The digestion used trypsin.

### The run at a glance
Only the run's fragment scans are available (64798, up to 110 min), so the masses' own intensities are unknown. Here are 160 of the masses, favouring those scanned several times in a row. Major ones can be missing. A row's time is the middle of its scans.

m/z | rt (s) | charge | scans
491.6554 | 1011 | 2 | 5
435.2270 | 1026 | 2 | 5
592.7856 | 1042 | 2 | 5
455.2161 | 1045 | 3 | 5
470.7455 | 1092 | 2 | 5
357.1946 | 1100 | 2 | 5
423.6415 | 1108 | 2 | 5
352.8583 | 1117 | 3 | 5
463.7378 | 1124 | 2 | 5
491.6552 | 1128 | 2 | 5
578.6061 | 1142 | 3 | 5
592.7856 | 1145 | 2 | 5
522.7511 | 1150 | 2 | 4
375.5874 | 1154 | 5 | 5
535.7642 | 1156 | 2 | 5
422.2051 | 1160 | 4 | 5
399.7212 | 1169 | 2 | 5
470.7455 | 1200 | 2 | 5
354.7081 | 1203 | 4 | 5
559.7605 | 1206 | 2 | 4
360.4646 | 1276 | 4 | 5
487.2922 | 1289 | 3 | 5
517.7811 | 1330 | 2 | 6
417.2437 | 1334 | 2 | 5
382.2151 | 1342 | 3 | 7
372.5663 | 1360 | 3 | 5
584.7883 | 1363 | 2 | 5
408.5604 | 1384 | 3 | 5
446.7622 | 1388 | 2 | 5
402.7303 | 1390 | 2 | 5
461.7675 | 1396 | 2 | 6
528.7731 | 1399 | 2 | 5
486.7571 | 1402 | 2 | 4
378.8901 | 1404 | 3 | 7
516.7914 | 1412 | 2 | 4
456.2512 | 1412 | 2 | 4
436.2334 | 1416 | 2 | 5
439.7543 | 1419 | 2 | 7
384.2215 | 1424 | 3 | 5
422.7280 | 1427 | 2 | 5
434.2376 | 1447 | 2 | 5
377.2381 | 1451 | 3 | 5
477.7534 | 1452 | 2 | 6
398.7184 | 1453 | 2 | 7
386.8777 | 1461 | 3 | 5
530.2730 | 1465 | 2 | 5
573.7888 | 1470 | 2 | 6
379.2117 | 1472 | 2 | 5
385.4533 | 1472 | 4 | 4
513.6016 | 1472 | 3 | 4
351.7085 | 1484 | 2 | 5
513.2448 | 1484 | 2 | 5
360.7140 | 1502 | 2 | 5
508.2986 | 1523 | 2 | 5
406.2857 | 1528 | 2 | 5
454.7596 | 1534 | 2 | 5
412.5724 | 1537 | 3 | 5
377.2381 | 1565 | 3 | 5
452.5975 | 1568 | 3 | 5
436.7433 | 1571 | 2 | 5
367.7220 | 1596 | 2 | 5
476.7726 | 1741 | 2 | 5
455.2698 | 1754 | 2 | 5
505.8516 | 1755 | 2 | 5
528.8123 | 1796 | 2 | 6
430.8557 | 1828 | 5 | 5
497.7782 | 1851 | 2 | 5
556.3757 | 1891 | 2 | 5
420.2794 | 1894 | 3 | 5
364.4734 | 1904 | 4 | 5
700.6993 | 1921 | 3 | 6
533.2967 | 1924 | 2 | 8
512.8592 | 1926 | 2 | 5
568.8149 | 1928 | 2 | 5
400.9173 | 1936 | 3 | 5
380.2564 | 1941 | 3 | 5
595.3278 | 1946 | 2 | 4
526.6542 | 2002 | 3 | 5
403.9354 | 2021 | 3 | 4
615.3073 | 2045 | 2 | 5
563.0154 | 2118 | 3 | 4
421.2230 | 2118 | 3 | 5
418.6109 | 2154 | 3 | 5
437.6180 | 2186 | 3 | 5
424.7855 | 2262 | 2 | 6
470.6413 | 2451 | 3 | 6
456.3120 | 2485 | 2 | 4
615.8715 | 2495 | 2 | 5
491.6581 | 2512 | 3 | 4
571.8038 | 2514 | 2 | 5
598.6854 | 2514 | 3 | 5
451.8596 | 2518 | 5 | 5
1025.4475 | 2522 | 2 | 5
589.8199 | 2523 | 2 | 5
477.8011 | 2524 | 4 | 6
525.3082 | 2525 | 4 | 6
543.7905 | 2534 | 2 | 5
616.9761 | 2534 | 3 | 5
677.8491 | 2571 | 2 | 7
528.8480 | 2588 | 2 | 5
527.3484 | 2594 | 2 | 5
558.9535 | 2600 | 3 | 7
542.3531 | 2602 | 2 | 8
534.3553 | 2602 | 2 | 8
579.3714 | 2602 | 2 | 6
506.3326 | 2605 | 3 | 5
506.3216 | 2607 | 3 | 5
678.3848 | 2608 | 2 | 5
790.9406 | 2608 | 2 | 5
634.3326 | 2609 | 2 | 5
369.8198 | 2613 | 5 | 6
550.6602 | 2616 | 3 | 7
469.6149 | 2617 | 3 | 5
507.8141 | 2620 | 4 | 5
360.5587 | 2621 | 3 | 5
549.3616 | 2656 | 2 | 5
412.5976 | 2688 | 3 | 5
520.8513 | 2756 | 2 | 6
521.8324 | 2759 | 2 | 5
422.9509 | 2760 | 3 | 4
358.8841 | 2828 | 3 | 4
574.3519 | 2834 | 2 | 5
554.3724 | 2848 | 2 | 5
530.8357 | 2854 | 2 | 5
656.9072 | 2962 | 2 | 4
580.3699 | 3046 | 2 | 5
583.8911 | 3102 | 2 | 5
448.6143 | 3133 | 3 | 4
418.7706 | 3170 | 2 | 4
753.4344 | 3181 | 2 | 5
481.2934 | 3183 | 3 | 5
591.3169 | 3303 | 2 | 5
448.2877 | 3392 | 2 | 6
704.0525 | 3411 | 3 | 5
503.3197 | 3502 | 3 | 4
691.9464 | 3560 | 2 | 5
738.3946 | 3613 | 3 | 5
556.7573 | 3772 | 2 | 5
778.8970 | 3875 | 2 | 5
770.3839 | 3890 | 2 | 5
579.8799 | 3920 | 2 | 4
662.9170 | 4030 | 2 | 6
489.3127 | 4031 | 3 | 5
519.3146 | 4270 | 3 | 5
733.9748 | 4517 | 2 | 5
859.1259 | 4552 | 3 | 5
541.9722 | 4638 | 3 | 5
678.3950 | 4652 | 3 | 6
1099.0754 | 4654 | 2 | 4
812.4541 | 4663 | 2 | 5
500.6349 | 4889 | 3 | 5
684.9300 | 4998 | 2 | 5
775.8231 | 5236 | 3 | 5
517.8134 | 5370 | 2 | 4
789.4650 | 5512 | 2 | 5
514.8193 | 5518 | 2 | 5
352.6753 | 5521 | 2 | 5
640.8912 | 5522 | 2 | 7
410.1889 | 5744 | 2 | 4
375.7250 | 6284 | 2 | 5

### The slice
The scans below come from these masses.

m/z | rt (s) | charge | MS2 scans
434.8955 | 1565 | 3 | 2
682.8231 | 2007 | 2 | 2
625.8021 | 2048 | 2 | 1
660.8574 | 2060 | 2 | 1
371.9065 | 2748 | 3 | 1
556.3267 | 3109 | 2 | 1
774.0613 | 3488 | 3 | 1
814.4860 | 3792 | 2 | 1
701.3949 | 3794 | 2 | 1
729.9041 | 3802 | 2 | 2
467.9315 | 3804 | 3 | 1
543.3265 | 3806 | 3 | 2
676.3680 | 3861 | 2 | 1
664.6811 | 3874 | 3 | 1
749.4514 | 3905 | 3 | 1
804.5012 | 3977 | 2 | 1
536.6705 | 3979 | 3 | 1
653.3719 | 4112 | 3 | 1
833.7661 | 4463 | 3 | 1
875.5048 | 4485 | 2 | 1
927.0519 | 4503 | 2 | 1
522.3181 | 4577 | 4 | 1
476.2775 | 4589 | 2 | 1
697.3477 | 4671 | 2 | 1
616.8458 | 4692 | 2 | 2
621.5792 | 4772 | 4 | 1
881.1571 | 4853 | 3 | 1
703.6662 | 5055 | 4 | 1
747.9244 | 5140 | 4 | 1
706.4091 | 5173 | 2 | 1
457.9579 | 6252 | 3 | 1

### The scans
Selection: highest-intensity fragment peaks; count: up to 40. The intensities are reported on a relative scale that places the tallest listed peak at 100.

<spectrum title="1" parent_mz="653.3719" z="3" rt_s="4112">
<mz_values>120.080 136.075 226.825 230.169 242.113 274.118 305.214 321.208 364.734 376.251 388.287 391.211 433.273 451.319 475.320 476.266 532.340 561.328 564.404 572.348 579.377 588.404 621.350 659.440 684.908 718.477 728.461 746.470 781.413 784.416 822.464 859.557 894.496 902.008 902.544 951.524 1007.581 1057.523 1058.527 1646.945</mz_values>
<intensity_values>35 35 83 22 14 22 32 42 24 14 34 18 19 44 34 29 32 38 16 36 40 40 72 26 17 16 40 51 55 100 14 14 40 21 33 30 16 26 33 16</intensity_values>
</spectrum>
Proposed sequence: (tmtpro)-AGQYGIIPGSMGAK(tmtpro) (99%)
Labelled peaks: 451.319 is y1, 579.377 is y3, 951.524 is y7, 476.266 is y7^2+, 376.251 is b1, 433.273 is b2, 561.328 is b3, 781.413 is b5, 894.496 is b6, 1007.581 is b7, 242.113 is internal PGS, 136.075 is immonium Y, 305.214 is tag ion

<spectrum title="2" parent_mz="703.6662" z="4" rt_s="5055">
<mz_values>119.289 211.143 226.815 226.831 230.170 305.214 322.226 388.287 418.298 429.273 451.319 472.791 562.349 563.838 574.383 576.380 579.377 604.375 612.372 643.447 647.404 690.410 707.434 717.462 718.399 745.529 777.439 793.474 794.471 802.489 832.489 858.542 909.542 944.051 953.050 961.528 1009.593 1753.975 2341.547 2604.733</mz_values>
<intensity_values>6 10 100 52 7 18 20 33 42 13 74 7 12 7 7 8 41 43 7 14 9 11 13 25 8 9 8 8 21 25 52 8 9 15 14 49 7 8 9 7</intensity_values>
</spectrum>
Proposed sequence: (tmtpro)-LWLDEPLK(tmtpro)VDSLSQQK(tmtpro) (99%)
Labelled peaks: 451.319 is y1, 579.377 is y2, 707.434 is y3, 794.471 is y4, 418.298 is b1, 604.375 is b2, 717.462 is b3, 832.489 is b4, 961.528 is b5, 802.489 is b8^2+, 909.542 is b10^2+, 953.050 is b11^2+, 1009.593 is b12^2+, 562.349 is y2-NH3, 690.410 is y3-NH3, 777.439 is y4-NH3, 793.474 is b8-H2O^2+, 944.051 is b11-H2O^2+, 576.380 is a2, 211.143 is internal PL, 643.447 is internal PLK(tmtpro), 647.404 is internal K(tmtpro)VD, 305.214 is tag ion

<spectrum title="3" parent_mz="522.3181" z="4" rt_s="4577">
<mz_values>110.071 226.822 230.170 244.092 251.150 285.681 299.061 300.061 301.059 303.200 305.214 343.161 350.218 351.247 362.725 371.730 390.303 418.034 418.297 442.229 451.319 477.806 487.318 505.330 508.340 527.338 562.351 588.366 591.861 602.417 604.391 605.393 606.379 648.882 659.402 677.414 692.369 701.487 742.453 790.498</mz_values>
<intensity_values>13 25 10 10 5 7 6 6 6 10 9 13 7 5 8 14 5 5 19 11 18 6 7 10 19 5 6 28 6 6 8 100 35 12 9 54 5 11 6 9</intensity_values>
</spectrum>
Proposed sequence: (tmtpro)-ISTAINEVVLHPGK(tmtpro) (99%)
Labelled peaks: 451.319 is y1, 508.340 is y2, 605.393 is y3, 303.200 is y3^2+, 742.453 is y4, 371.730 is y4^2+, 477.806 is y6^2+, 527.338 is y7^2+, 591.861 is y8^2+, 648.882 is y9^2+, 418.297 is b1, 505.330 is b2, 606.379 is b3, 677.414 is b4, 790.498 is b5, 487.318 is b2-H2O, 588.366 is b3-H2O, 659.402 is b4-H2O, 390.303 is a1, 244.092 is internal NE, 251.150 is internal LH, 343.161 is internal NEV, 350.218 is internal VLH, 442.229 is internal NEVV, 110.071 is immonium H, 305.214 is tag ion

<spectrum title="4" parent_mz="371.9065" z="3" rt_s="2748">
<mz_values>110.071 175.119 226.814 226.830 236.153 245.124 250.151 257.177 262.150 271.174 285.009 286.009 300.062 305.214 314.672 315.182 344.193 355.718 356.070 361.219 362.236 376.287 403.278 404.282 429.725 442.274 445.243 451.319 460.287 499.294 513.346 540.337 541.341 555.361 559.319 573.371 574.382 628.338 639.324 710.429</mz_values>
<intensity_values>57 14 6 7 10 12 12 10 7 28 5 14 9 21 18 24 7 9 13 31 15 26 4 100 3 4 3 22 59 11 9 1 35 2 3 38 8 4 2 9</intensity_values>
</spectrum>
Proposed sequence: (tmtpro)-VHLVVSR (99%)
Labelled peaks: 175.119 is y1, 262.150 is y2, 361.219 is y3, 460.287 is y4, 573.371 is y5, 710.429 is y6, 355.718 is y6^2+, 404.282 is b1, 541.341 is b2, 271.174 is b2^2+, 245.124 is y2-NH3, 344.193 is y3-NH3, 442.274 is y4-H2O, 555.361 is y5-H2O, 376.287 is a1, 513.346 is a2, 110.071 is immonium H, 305.214 is tag ion

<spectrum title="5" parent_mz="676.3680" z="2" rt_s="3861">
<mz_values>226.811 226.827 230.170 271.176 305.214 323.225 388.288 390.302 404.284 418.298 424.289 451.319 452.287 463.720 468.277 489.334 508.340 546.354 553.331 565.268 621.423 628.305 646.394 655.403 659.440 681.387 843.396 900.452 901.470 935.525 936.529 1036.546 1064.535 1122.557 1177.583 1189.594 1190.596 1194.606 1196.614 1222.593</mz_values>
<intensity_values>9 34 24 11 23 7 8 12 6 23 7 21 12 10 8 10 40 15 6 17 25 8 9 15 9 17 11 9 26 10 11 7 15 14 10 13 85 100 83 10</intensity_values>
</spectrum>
Proposed sequence: (tmtpro)-FTQYGYLR (80%); another sequence or form (20%)
Labelled peaks: 900.452 is y7, 452.287 is b1, 553.331 is b2, 681.387 is b3, 901.470 is b5, 1064.535 is b6, 271.176 is y2-NH3, 424.289 is a1, 1036.546 is a6, 305.214 is tag ion

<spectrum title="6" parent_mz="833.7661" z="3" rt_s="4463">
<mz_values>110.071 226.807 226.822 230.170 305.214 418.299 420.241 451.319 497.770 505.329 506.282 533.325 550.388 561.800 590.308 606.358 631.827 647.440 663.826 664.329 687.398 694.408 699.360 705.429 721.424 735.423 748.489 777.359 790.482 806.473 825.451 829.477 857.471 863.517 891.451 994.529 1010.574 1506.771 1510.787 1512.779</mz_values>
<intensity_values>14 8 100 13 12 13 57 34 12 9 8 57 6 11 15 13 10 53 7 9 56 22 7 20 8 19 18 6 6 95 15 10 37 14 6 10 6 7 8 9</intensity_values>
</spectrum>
Proposed sequence: (tmtpro)-LEFYHQGM(ox)YFDTPVK(tmtpro) (99%)
Labelled peaks: 451.319 is y1, 550.388 is y2, 647.440 is y3, 748.489 is y4, 863.517 is y5, 1010.574 is y6, 418.299 is b1, 694.408 is b3, 857.471 is b4, 994.529 is b5, 497.770 is b5^2+, 561.800 is b6^2+, 590.308 is b7^2+, 663.826 is b8^2+, 829.477 is a4, 110.071 is immonium H, 305.214 is tag ion, 664.329 is b8^2+ iso1

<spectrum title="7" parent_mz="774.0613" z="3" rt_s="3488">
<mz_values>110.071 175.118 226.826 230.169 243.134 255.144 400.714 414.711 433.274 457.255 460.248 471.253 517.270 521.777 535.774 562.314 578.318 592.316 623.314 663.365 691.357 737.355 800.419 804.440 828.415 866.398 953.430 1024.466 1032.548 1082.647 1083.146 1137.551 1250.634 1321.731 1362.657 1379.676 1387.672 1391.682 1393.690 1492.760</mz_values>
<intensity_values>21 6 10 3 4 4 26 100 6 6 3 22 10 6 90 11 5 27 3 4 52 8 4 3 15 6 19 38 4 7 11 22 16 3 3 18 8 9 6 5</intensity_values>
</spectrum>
Proposed sequence: (tmtpro)-QEEHIELIASENYTSPR (99%)
Labelled peaks: 175.118 is y1, 460.248 is y4, 623.314 is y5, 737.355 is y6, 866.398 is y7, 953.430 is y8, 1024.466 is y9, 1137.551 is y10, 1250.634 is y11, 1379.676 is y12, 1492.760 is y13, 433.274 is b1, 562.314 is b2, 691.357 is b3, 828.415 is b4, 414.711 is b4^2+, 471.253 is b5^2+, 535.774 is b6^2+, 592.316 is b7^2+, 255.144 is y2-NH3, 1362.657 is y12-NH3, 663.365 is a3, 800.419 is a4, 243.134 is internal IE, 110.071 is immonium H

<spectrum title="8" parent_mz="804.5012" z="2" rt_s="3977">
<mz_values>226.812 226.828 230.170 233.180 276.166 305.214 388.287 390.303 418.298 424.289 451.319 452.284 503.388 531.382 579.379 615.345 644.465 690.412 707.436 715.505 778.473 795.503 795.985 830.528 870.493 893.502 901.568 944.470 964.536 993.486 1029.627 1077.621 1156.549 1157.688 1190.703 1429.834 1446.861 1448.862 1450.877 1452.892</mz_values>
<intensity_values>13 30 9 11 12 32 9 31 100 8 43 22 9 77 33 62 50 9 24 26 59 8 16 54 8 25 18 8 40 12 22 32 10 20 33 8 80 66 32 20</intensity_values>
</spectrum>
Proposed sequence: (tmtpro)-LIIADAQQK(tmtpro) (99%)
Labelled peaks: 451.319 is y1, 579.379 is y2, 707.436 is y3, 778.473 is y4, 893.502 is y5, 964.536 is y6, 1077.621 is y7, 1190.703 is y8, 418.298 is b1, 531.382 is b2, 644.465 is b3, 715.505 is b4, 830.528 is b5, 901.568 is b6, 1029.627 is b7, 1157.688 is b8, 690.412 is y3-NH3, 390.303 is a1, 503.388 is a2, 795.503 is prec-H2O^2+, 795.985 is prec-NH3^2+, 305.214 is tag ion

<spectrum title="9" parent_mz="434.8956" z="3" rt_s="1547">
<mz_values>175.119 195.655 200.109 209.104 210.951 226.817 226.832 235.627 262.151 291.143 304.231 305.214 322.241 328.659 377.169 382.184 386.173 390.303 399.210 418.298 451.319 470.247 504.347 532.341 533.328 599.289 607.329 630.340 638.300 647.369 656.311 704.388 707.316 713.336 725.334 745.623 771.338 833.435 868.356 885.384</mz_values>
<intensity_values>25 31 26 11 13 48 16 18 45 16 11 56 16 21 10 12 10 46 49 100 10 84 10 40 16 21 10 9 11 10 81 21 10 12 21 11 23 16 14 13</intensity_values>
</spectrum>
Proposed sequence: (tmtpro)-INN(deam)GEAHSR (99%)
Labelled peaks: 175.119 is y1, 262.151 is y2, 399.210 is y3, 200.109 is y3^2+, 470.247 is y4, 235.627 is y4^2+, 599.289 is y5, 656.311 is y6, 328.659 is y6^2+, 771.338 is y7, 386.173 is y7^2+, 885.384 is y8, 418.298 is b1, 532.341 is b2, 647.369 is b3, 704.388 is b4, 833.435 is b5, 382.184 is y3-NH3, 291.143 is y5-H2O^2+, 638.300 is y6-H2O, 377.169 is y7-H2O^2+, 868.356 is y8-NH3, 630.340 is b3-NH3, 390.303 is a1, 504.347 is a2, 209.104 is internal AH, 305.214 is tag ion

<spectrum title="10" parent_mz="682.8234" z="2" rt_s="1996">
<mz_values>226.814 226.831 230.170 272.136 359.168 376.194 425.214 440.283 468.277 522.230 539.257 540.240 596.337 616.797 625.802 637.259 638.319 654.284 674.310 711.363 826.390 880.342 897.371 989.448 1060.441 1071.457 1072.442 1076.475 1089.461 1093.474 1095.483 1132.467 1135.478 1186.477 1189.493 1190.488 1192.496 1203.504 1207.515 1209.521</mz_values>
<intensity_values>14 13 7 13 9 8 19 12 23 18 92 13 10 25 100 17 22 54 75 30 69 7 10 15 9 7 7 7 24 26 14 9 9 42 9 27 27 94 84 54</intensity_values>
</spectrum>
Proposed sequence: (tmtpro)-YQDDYSRN (99%)
Labelled peaks: 376.194 is y3, 539.257 is y4, 654.284 is y5, 897.371 is y7, 468.277 is b1, 596.337 is b2, 711.363 is b3, 826.390 is b4, 989.448 is b5, 616.797 is b7^2+, 272.136 is y2-NH3, 359.168 is y3-NH3, 522.230 is y4-NH3, 637.259 is y5-NH3, 880.342 is y7-NH3, 440.283 is a1, 674.310 is prec-NH3^2+

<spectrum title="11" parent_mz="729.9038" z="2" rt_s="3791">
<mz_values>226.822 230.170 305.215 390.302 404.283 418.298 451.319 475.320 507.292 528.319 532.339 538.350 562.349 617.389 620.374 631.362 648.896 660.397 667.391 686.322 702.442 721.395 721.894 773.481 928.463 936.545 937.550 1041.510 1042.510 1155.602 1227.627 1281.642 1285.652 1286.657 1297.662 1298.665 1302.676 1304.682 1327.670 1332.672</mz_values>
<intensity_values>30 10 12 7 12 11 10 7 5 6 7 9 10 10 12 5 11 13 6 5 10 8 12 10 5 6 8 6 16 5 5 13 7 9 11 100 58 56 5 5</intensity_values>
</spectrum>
Proposed sequence: (tmtpro)-INQIYFSNR (90%)
Labelled peaks: 686.322 is y5, 1041.510 is y8, 418.298 is b1, 532.339 is b2, 660.397 is b3, 773.481 is b4, 936.545 is b5, 390.302 is a1, 721.395 is prec-NH3^2+, 305.215 is tag ion, 721.894 is prec-NH3^2+ iso1

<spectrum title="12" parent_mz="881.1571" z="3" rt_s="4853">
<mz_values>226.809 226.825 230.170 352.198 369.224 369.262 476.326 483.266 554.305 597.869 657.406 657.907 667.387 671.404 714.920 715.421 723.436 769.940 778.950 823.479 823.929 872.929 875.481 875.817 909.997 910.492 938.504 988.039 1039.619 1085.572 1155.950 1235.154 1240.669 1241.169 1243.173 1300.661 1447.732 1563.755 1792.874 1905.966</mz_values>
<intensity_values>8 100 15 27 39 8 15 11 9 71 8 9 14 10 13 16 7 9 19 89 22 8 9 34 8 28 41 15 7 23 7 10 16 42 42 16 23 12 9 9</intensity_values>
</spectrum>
Proposed sequence: (tmtpro)-K(tmtpro)LTQDFSQFDGVLANPPR (99%)
Labelled peaks: 369.224 is y3, 483.266 is y4, 554.305 is y5, 667.387 is y6, 823.479 is y8, 938.504 is y9, 1085.572 is y10, 1300.661 is y12, 1447.732 is y13, 369.262 is b1^2+, 476.326 is b3^2+, 597.869 is b5^2+, 671.404 is b6^2+, 714.920 is b7^2+, 778.950 is b8^2+, 909.997 is b10^2+, 988.039 is b12^2+, 352.198 is y3-NH3, 769.940 is b8-H2O^2+, 875.481 is prec-NH3^3+, 715.421 is b7^2+ iso1

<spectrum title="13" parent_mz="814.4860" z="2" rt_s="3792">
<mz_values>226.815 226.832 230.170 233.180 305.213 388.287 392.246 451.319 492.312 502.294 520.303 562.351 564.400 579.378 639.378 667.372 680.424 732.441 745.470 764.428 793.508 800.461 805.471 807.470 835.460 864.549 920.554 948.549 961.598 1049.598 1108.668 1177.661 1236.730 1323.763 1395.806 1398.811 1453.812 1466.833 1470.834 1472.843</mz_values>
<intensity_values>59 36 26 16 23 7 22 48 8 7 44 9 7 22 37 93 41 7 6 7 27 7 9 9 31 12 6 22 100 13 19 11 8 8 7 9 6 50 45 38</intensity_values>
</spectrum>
Proposed sequence: (tmtpro)-SQFPALTQK(tmtpro) (99%)
Labelled peaks: 451.319 is y1, 579.378 is y2, 680.424 is y3, 793.508 is y4, 864.549 is y5, 961.598 is y6, 1108.668 is y7, 1236.730 is y8, 392.246 is b1, 520.303 is b2, 667.372 is b3, 764.428 is b4, 835.460 is b5, 948.549 is b6, 1049.598 is b7, 1177.661 is b8, 562.351 is y2-NH3, 502.294 is b2-H2O, 492.312 is a2, 639.378 is a3, 807.470 is a5, 920.554 is a6, 805.471 is prec-H2O^2+, 305.213 is tag ion

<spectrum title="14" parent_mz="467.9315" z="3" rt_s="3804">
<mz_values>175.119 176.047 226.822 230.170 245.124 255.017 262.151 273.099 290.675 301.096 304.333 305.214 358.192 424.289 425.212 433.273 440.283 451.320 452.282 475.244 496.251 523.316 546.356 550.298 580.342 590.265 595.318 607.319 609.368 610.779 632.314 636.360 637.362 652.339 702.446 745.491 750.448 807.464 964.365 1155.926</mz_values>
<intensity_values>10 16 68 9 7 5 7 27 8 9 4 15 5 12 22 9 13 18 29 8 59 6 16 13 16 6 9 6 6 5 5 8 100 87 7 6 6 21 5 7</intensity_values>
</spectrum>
Proposed sequence: (tmtpro)-FAGGIGVAYSR (99%)
Labelled peaks: 175.119 is y1, 262.151 is y2, 425.212 is y3, 496.251 is y4, 595.318 is y5, 652.339 is y6, 452.282 is b1, 523.316 is b2, 580.342 is b3, 637.362 is b4, 750.448 is b5, 807.464 is b6, 245.124 is y2-NH3, 424.289 is a1, 609.368 is a4, 305.214 is tag ion

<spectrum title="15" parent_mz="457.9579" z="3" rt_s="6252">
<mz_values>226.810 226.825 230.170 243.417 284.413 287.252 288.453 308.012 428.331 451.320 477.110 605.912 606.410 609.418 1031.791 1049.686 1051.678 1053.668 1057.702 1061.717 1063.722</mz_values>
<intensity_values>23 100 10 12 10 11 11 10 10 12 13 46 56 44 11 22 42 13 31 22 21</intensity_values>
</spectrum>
Proposed sequence: no reliable match

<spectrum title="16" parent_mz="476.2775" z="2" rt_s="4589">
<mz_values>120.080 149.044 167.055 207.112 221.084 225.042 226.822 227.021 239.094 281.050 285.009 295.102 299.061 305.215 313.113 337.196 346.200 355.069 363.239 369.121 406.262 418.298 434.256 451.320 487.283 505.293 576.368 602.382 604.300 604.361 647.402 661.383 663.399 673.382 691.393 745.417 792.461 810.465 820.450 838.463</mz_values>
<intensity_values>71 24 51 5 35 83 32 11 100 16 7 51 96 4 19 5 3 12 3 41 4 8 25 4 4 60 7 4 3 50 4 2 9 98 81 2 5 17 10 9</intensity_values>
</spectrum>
Proposed sequence: none found

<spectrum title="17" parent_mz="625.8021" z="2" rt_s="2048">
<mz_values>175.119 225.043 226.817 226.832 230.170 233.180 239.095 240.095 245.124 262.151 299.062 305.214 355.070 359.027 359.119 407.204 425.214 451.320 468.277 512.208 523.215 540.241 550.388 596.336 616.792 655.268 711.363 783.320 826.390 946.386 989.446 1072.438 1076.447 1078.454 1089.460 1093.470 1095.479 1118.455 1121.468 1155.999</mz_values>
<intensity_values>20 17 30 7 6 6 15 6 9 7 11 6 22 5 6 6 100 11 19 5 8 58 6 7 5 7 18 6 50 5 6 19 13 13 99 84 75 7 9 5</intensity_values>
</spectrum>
Against scan 10, the neutral mass is about 114.04 Da lighter. Recurring here: that scan's b1, b2, b3, b4 and b5. Moved by the same mass: that scan's y3 to 262.151 (y2 here), y4 to 425.214 (y3 here), y5 to 540.241 (y4 here), y7 to 783.320 (y6 here).
Proposed sequence: (tmtpro)-YQDDYSR (99%)
Labelled peaks: 175.119 is y1, 262.151 is y2, 425.214 is y3, 540.241 is y4, 655.268 is y5, 783.320 is y6, 468.277 is b1, 596.336 is b2, 711.363 is b3, 826.390 is b4, 989.446 is b5, 245.124 is y2-NH3, 407.204 is y3-H2O, 523.215 is y4-NH3, 616.792 is prec-H2O^2+, 359.119 is internal QDD, 305.214 is tag ion

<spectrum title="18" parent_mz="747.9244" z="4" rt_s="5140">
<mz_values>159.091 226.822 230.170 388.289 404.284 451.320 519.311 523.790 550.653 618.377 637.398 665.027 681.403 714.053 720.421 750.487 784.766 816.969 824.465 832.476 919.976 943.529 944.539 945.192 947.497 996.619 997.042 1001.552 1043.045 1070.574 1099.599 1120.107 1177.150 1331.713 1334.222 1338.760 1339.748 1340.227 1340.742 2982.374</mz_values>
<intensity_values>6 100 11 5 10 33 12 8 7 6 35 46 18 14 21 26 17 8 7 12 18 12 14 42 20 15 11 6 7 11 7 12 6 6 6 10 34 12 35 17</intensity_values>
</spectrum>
Proposed sequence: (tmtpro)-VDVVDDK(tmtpro)RNPMDFVLWK(tmtpro) (99%)
Labelled peaks: 451.320 is y1, 637.398 is y2, 750.487 is y3, 996.619 is y5, 1339.748 is y8, 681.403 is y11^3+, 404.284 is b1, 519.311 is b2, 618.377 is b3, 832.476 is b5, 947.497 is b6, 550.653 is b9^3+, 997.042 is b12^2+, 665.027 is b12^3+, 1070.574 is b13^2+, 714.053 is b13^3+, 1120.107 is b14^2+, 784.766 is b15^3+, 1177.150 is y14-H2O^2+, 816.969 is b9-NH3^2+, 159.091 is immonium W, 1340.742 is y8 iso1

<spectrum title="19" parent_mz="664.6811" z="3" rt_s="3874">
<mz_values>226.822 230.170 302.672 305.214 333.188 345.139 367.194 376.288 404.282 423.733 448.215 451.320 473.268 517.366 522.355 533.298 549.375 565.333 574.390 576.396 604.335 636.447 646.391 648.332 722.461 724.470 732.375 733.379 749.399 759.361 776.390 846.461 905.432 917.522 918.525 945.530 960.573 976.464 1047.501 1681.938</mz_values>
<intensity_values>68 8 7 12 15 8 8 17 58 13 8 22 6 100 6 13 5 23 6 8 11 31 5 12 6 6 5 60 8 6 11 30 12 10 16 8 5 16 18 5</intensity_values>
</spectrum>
Proposed sequence: (tmtpro)-NNAELVAAEQSLDSAR (99%)
Labelled peaks: 333.188 is y3, 448.215 is y4, 648.332 is y6, 776.390 is y7, 905.432 is y8, 976.464 is y9, 1047.501 is y10, 533.298 is b2, 604.335 is b3, 733.379 is b4, 846.461 is b5, 945.530 is b6, 759.361 is y7-NH3, 345.139 is internal EQS, 305.214 is tag ion

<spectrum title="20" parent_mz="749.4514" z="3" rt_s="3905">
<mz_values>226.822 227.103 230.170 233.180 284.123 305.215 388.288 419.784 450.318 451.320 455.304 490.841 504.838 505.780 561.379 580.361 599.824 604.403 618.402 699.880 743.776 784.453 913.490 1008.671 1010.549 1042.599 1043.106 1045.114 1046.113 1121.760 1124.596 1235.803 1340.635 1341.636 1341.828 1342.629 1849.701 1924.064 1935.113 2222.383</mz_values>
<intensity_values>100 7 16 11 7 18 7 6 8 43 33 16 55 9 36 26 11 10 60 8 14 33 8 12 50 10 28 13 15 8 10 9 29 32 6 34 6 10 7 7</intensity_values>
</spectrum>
Proposed sequence: (tmtpro)-TK(tmtpro)AVLNPEGFEK(tmtpro) as its M+1 isotope (99%)
Labelled peaks: 451.320 is y1, 580.361 is y2, 784.453 is y4, 913.490 is y5, 1010.549 is y6, 505.780 is y6^2+, 1124.596 is y7, 419.784 is b2^2+, 455.304 is b3^2+, 1008.671 is b4, 504.838 is b4^2+, 1121.760 is b5, 561.379 is b5^2+, 1235.803 is b6, 618.402 is b6^2+, 227.103 is internal PE, 284.123 is internal PEG, 305.215 is tag ion

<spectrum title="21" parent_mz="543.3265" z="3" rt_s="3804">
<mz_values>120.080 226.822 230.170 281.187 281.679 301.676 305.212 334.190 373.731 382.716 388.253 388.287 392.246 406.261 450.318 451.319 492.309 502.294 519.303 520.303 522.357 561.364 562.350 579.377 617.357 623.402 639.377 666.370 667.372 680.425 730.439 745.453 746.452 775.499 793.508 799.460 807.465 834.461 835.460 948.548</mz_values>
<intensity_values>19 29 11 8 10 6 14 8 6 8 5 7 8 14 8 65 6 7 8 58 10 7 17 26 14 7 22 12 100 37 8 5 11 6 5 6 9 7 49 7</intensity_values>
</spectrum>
The same neutral mass as scan 13, in a different charge state and at about the same time. Shared peaks include scan 13's b2, b3, b5, b6, y1, y2, y3 and y4.
Proposed sequence: (tmtpro)-SQFPALTQK(tmtpro) (99%)
Labelled peaks: 451.319 is y1, 579.377 is y2, 680.425 is y3, 793.508 is y4, 392.246 is b1, 520.303 is b2, 667.372 is b3, 835.460 is b5, 948.548 is b6, 561.364 is y2-H2O, 562.350 is y2-NH3, 281.679 is y2-NH3^2+, 775.499 is y4-H2O, 388.253 is y4-H2O^2+, 502.294 is b2-H2O, 492.309 is a2, 639.377 is a3, 807.465 is a5, 120.080 is immonium F, 305.212 is tag ion

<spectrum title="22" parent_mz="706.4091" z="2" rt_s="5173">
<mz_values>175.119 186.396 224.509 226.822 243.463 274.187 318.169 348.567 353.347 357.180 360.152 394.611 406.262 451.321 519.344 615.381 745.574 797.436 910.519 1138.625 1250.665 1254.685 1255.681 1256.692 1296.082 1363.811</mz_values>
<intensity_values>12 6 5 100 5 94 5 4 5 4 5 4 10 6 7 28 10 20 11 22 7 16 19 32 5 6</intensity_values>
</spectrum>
Proposed sequence: (tmtpro)-TLYDLLDVR (99%)
Labelled peaks: 175.119 is y1, 274.187 is y2, 615.381 is y5, 406.262 is b1, 519.344 is b2, 797.436 is b4, 910.519 is b5, 1138.625 is b7

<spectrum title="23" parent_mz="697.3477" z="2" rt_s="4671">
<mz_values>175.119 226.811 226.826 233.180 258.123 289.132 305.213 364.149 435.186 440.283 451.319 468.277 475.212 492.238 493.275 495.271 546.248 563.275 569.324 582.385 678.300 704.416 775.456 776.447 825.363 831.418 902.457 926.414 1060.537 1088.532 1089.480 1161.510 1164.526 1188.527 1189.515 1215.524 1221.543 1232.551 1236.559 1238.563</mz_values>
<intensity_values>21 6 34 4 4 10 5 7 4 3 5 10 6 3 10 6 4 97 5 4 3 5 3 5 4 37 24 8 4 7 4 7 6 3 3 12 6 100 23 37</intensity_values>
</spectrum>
Proposed sequence: (tmtpro)-YTFDAWMR (99%)
Labelled peaks: 175.119 is y1, 492.238 is y3, 563.275 is y4, 678.300 is y5, 825.363 is y6, 926.414 is y7, 468.277 is b1, 569.324 is b2, 831.418 is b4, 902.457 is b5, 1088.532 is b6, 289.132 is y2-NH3, 475.212 is y3-NH3, 546.248 is y4-NH3, 440.283 is a1, 1060.537 is a6, 258.123 is internal AW, 364.149 is internal TFD, 435.186 is internal TFDA, 305.213 is tag ion

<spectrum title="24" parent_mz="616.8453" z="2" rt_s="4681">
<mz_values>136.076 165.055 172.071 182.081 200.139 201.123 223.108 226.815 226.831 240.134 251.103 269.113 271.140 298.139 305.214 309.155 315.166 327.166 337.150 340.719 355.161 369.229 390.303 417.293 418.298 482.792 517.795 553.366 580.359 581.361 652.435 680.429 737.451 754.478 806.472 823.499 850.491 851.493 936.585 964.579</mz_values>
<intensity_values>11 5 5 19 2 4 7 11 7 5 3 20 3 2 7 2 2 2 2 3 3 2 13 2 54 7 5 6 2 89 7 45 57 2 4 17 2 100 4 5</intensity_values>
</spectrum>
Proposed sequence: (tmtpro)-IYVGNLSY (70%); (tmtpro)-LYVGNLSY (25%)
I/L variants: identical fragment masses.
Labelled peaks, taking the likeliest candidate: 182.081 is y1, 269.113 is y2, 418.298 is b1, 581.361 is b2, 680.429 is b3, 737.451 is b4, 851.493 is b5, 964.579 is b6, 251.103 is y2-H2O, 390.303 is a1, 553.366 is a2, 652.435 is a3, 823.499 is a5, 936.585 is a6, 172.071 is internal GN, 201.123 is internal LS, 271.140 is internal VGN, 315.166 is internal NLS, 136.076 is immonium Y, 305.214 is tag ion

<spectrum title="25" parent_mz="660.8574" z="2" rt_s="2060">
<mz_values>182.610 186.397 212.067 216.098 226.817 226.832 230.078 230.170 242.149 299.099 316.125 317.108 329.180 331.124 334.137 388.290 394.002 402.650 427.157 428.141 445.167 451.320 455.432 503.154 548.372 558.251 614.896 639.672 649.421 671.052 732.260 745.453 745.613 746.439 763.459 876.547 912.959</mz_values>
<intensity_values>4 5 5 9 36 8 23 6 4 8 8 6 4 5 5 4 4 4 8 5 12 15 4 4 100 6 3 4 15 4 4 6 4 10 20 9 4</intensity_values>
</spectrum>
Proposed sequence: NDSQLNTPK(tmtpro) (99%)
Labelled peaks: 451.320 is y1, 548.372 is y2, 649.421 is y3, 763.459 is y4, 876.547 is y5, 230.078 is b2, 317.108 is b3, 445.167 is b4, 558.251 is b5, 745.453 is y4-H2O, 746.439 is y4-NH3, 212.067 is b2-H2O, 299.099 is b3-H2O, 427.157 is b4-H2O, 428.141 is b4-NH3, 216.098 is internal SQ, 242.149 is internal QL, 329.180 is internal SQL, 331.124 is internal DSQ

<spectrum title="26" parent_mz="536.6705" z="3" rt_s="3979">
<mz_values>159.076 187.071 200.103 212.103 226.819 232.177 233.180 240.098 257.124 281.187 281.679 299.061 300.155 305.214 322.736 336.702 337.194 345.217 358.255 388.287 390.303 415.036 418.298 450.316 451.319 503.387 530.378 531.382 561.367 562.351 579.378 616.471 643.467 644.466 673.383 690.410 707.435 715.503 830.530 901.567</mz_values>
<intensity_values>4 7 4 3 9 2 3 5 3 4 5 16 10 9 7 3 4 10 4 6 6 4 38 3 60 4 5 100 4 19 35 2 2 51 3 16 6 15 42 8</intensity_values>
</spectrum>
Same neutral mass as scan 8, in a different charge state and at about the same time. The peaks in common include that scan's b2, b3, b4, b5, b6, y1, y2 and y3.
Proposed sequence: (tmtpro)-LIIADAQQK(tmtpro) (99%)
Labelled peaks: 451.319 is y1, 579.378 is y2, 707.435 is y3, 418.298 is b1, 531.382 is b2, 644.466 is b3, 715.503 is b4, 830.530 is b5, 901.567 is b6, 561.367 is y2-H2O, 562.351 is y2-NH3, 281.679 is y2-NH3^2+, 690.410 is y3-NH3, 390.303 is a1, 503.387 is a2, 616.471 is a3, 159.076 is internal AD-CO, 187.071 is internal AD, 200.103 is internal AQ, 257.124 is internal QQ, 300.155 is internal IAD, 305.214 is tag ion

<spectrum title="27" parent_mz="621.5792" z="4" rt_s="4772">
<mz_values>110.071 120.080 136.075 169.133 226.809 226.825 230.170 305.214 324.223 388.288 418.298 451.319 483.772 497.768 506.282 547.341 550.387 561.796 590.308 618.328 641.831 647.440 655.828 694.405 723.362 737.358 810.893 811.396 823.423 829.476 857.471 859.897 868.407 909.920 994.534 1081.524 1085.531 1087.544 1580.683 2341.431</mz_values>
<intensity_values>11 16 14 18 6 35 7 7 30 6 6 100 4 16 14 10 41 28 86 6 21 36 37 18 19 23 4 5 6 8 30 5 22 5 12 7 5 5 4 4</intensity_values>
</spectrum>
Compared with scan 6, this peptide measures about 15.99 Da lighter. The peaks in common include that scan's b4, b5, b5^2+, b6^2+, b7^2+, y1, y2 and y3. Shifted by that mass, divided by the ion's charge: that scan's b8^2+ to 655.828.
Proposed sequence: (tmtpro)-LEFYHQGMYFDTPVK(tmtpro) (99%)
Labelled peaks: 451.319 is y1, 550.387 is y2, 647.440 is y3, 324.223 is y3^2+, 418.298 is b1, 547.341 is b2, 694.405 is b3, 857.471 is b4, 994.534 is b5, 497.768 is b5^2+, 561.796 is b6^2+, 590.308 is b7^2+, 655.828 is b8^2+, 737.358 is b9^2+, 810.893 is b10^2+, 868.407 is b11^2+, 859.897 is b11-NH3^2+, 909.920 is b12-H2O^2+, 829.476 is a4, 110.071 is immonium H, 120.080 is immonium F, 136.075 is immonium Y, 305.214 is tag ion, 811.396 is b10^2+ iso1

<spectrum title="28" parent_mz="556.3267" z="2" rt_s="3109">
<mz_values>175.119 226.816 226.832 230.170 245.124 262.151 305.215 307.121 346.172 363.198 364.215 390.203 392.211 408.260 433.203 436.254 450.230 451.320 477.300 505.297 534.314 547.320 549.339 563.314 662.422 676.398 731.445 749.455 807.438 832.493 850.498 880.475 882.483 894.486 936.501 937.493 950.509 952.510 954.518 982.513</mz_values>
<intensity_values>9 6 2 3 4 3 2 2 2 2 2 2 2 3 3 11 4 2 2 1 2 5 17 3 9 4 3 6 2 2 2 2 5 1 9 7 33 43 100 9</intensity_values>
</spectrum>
Proposed sequence: (tmtpro)-MIISTSR (99%)
Labelled peaks: 175.119 is y1, 262.151 is y2, 363.198 is y3, 450.230 is y4, 563.314 is y5, 676.398 is y6, 436.254 is b1, 549.339 is b2, 662.422 is b3, 749.455 is b4, 850.498 is b5, 245.124 is y2-NH3, 346.172 is y3-NH3, 433.203 is y4-NH3, 731.445 is b4-H2O, 832.493 is b5-H2O, 408.260 is a1, 547.320 is prec-H2O^2+, 305.215 is tag ion

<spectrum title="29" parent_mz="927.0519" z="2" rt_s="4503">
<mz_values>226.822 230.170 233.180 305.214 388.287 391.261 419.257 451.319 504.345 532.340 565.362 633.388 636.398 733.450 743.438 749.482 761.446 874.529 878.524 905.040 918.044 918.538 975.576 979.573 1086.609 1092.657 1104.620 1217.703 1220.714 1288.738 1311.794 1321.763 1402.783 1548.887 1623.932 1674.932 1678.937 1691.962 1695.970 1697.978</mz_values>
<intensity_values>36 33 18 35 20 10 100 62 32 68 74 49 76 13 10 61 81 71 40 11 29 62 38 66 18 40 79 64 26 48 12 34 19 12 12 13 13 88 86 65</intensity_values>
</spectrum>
Proposed sequence: (tmtpro)-NITQLTELANK(tmtpro) (99%)
Labelled peaks: 451.319 is y1, 565.362 is y2, 636.398 is y3, 749.482 is y4, 878.524 is y5, 979.573 is y6, 1092.657 is y7, 1220.714 is y8, 1321.763 is y9, 419.257 is b1, 532.340 is b2, 633.388 is b3, 761.446 is b4, 874.529 is b5, 975.576 is b6, 1104.620 is b7, 1217.703 is b8, 1288.738 is b9, 1402.783 is b10, 743.438 is b4-H2O, 1086.609 is b7-H2O, 391.261 is a1, 504.345 is a2, 733.450 is a4, 918.044 is prec-H2O^2+, 918.538 is prec-NH3^2+, 305.214 is tag ion

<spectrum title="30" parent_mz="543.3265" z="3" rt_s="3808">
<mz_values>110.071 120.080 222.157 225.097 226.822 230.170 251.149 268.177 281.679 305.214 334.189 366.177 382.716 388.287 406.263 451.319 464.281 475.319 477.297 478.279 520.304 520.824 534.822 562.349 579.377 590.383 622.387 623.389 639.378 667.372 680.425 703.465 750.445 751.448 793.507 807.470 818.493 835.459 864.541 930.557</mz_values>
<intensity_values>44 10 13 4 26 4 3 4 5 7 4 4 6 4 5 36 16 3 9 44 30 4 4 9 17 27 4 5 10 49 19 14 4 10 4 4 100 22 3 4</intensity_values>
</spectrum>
Same precursor as scan 21 and at about the same time. Recurring here: scan 21's b2, b3, b5, y1, y2, y3 and y4.
Proposed sequence: (tmtpro)-SQFPALTQK(tmtpro) (99%)
Labelled peaks: 451.319 is y1, 579.377 is y2, 680.425 is y3, 793.507 is y4, 864.541 is y5, 520.304 is b2, 667.372 is b3, 835.459 is b5, 562.349 is y2-NH3, 281.679 is y2-NH3^2+, 639.378 is a3, 807.470 is a5, 120.080 is immonium F, 305.214 is tag ion

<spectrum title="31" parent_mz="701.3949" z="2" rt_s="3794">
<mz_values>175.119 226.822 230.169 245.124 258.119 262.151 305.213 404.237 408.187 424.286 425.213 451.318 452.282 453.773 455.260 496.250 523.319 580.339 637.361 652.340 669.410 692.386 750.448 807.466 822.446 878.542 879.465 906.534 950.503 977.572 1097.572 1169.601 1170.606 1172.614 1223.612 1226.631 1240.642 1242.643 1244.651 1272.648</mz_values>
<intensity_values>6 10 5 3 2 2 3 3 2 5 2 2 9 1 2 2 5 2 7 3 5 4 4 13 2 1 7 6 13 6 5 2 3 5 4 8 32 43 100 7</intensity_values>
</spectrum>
Same neutral mass as scan 14, in a different charge state and at about the same time. The peaks in common include scan 14's b4, b5, b6, y1, y2, y3, y4 and y6.
Proposed sequence: (tmtpro)-FAGGIGVAYSR (99%)
Labelled peaks: 175.119 is y1, 262.151 is y2, 425.213 is y3, 496.250 is y4, 652.340 is y6, 822.446 is y8, 879.465 is y9, 950.503 is y10, 452.282 is b1, 523.319 is b2, 580.339 is b3, 637.361 is b4, 750.448 is b5, 807.466 is b6, 906.534 is b7, 977.572 is b8, 245.124 is y2-NH3, 408.187 is y3-NH3, 424.286 is a1, 878.542 is a7, 692.386 is prec-H2O^2+, 305.213 is tag ion

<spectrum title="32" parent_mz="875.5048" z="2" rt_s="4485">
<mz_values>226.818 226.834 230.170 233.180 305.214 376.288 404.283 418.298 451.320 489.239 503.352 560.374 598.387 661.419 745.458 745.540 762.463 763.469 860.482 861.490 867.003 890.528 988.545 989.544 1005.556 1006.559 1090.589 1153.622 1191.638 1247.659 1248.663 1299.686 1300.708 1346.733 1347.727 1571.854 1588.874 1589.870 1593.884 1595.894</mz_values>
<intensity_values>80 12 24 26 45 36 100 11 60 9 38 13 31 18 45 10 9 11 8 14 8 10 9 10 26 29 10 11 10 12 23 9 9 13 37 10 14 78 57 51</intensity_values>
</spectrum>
Proposed sequence: (tmtpro)-VVGTTQDFFK(tmtpro) (99%)
Labelled peaks: 451.320 is y1, 598.387 is y2, 745.458 is y3, 860.482 is y4, 988.545 is y5, 1247.659 is y8, 1346.733 is y9, 404.283 is b1, 503.352 is b2, 560.374 is b3, 661.419 is b4, 762.463 is b5, 890.528 is b6, 1005.556 is b7, 1299.686 is b9, 376.288 is a1, 305.214 is tag ion, 989.544 is y5 iso1, 1006.559 is b7 iso1

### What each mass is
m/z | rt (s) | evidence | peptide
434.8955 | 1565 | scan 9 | (tmtpro)-INN(deam)GEAHSR
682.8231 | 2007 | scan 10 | (tmtpro)-YQDDYSRN
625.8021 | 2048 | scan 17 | (tmtpro)-YQDDYSR
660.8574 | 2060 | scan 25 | NDSQLNTPK(tmtpro)
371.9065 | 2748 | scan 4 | (tmtpro)-VHLVVSR
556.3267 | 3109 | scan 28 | (tmtpro)-MIISTSR
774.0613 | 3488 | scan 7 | (tmtpro)-QEEHIELIASENYTSPR
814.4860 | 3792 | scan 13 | (tmtpro)-SQFPALTQK(tmtpro)
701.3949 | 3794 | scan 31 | (tmtpro)-FAGGIGVAYSR
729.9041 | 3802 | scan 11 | (tmtpro)-INQIYFSNR
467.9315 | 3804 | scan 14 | (tmtpro)-FAGGIGVAYSR
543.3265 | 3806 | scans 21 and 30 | (tmtpro)-SQFPALTQK(tmtpro)
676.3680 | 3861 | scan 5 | (tmtpro)-FTQYGYLR (uncertain)
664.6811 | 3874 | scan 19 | (tmtpro)-NNAELVAAEQSLDSAR
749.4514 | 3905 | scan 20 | (tmtpro)-TK(tmtpro)AVLNPEGFEK(tmtpro) as its M+1 isotope
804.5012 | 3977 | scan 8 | (tmtpro)-LIIADAQQK(tmtpro)
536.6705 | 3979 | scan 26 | (tmtpro)-LIIADAQQK(tmtpro)
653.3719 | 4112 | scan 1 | (tmtpro)-AGQYGIIPGSMGAK(tmtpro)
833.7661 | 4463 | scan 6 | (tmtpro)-LEFYHQGM(ox)YFDTPVK(tmtpro)
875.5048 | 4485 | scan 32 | (tmtpro)-VVGTTQDFFK(tmtpro)
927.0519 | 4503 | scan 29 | (tmtpro)-NITQLTELANK(tmtpro)
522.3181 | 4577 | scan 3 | (tmtpro)-ISTAINEVVLHPGK(tmtpro)
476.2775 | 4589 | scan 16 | no label
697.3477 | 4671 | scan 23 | (tmtpro)-YTFDAWMR
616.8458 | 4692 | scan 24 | (tmtpro)-IYVGNLSY (I or L uncertain)
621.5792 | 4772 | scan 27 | (tmtpro)-LEFYHQGMYFDTPVK(tmtpro)
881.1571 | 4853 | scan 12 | (tmtpro)-K(tmtpro)LTQDFSQFDGVLANPPR
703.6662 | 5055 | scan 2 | (tmtpro)-LWLDEPLK(tmtpro)VDSLSQQK(tmtpro)
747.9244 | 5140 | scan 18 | (tmtpro)-VDVVDDK(tmtpro)RNPMDFVLWK(tmtpro)
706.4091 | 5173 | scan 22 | (tmtpro)-TLYDLLDVR
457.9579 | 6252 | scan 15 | no label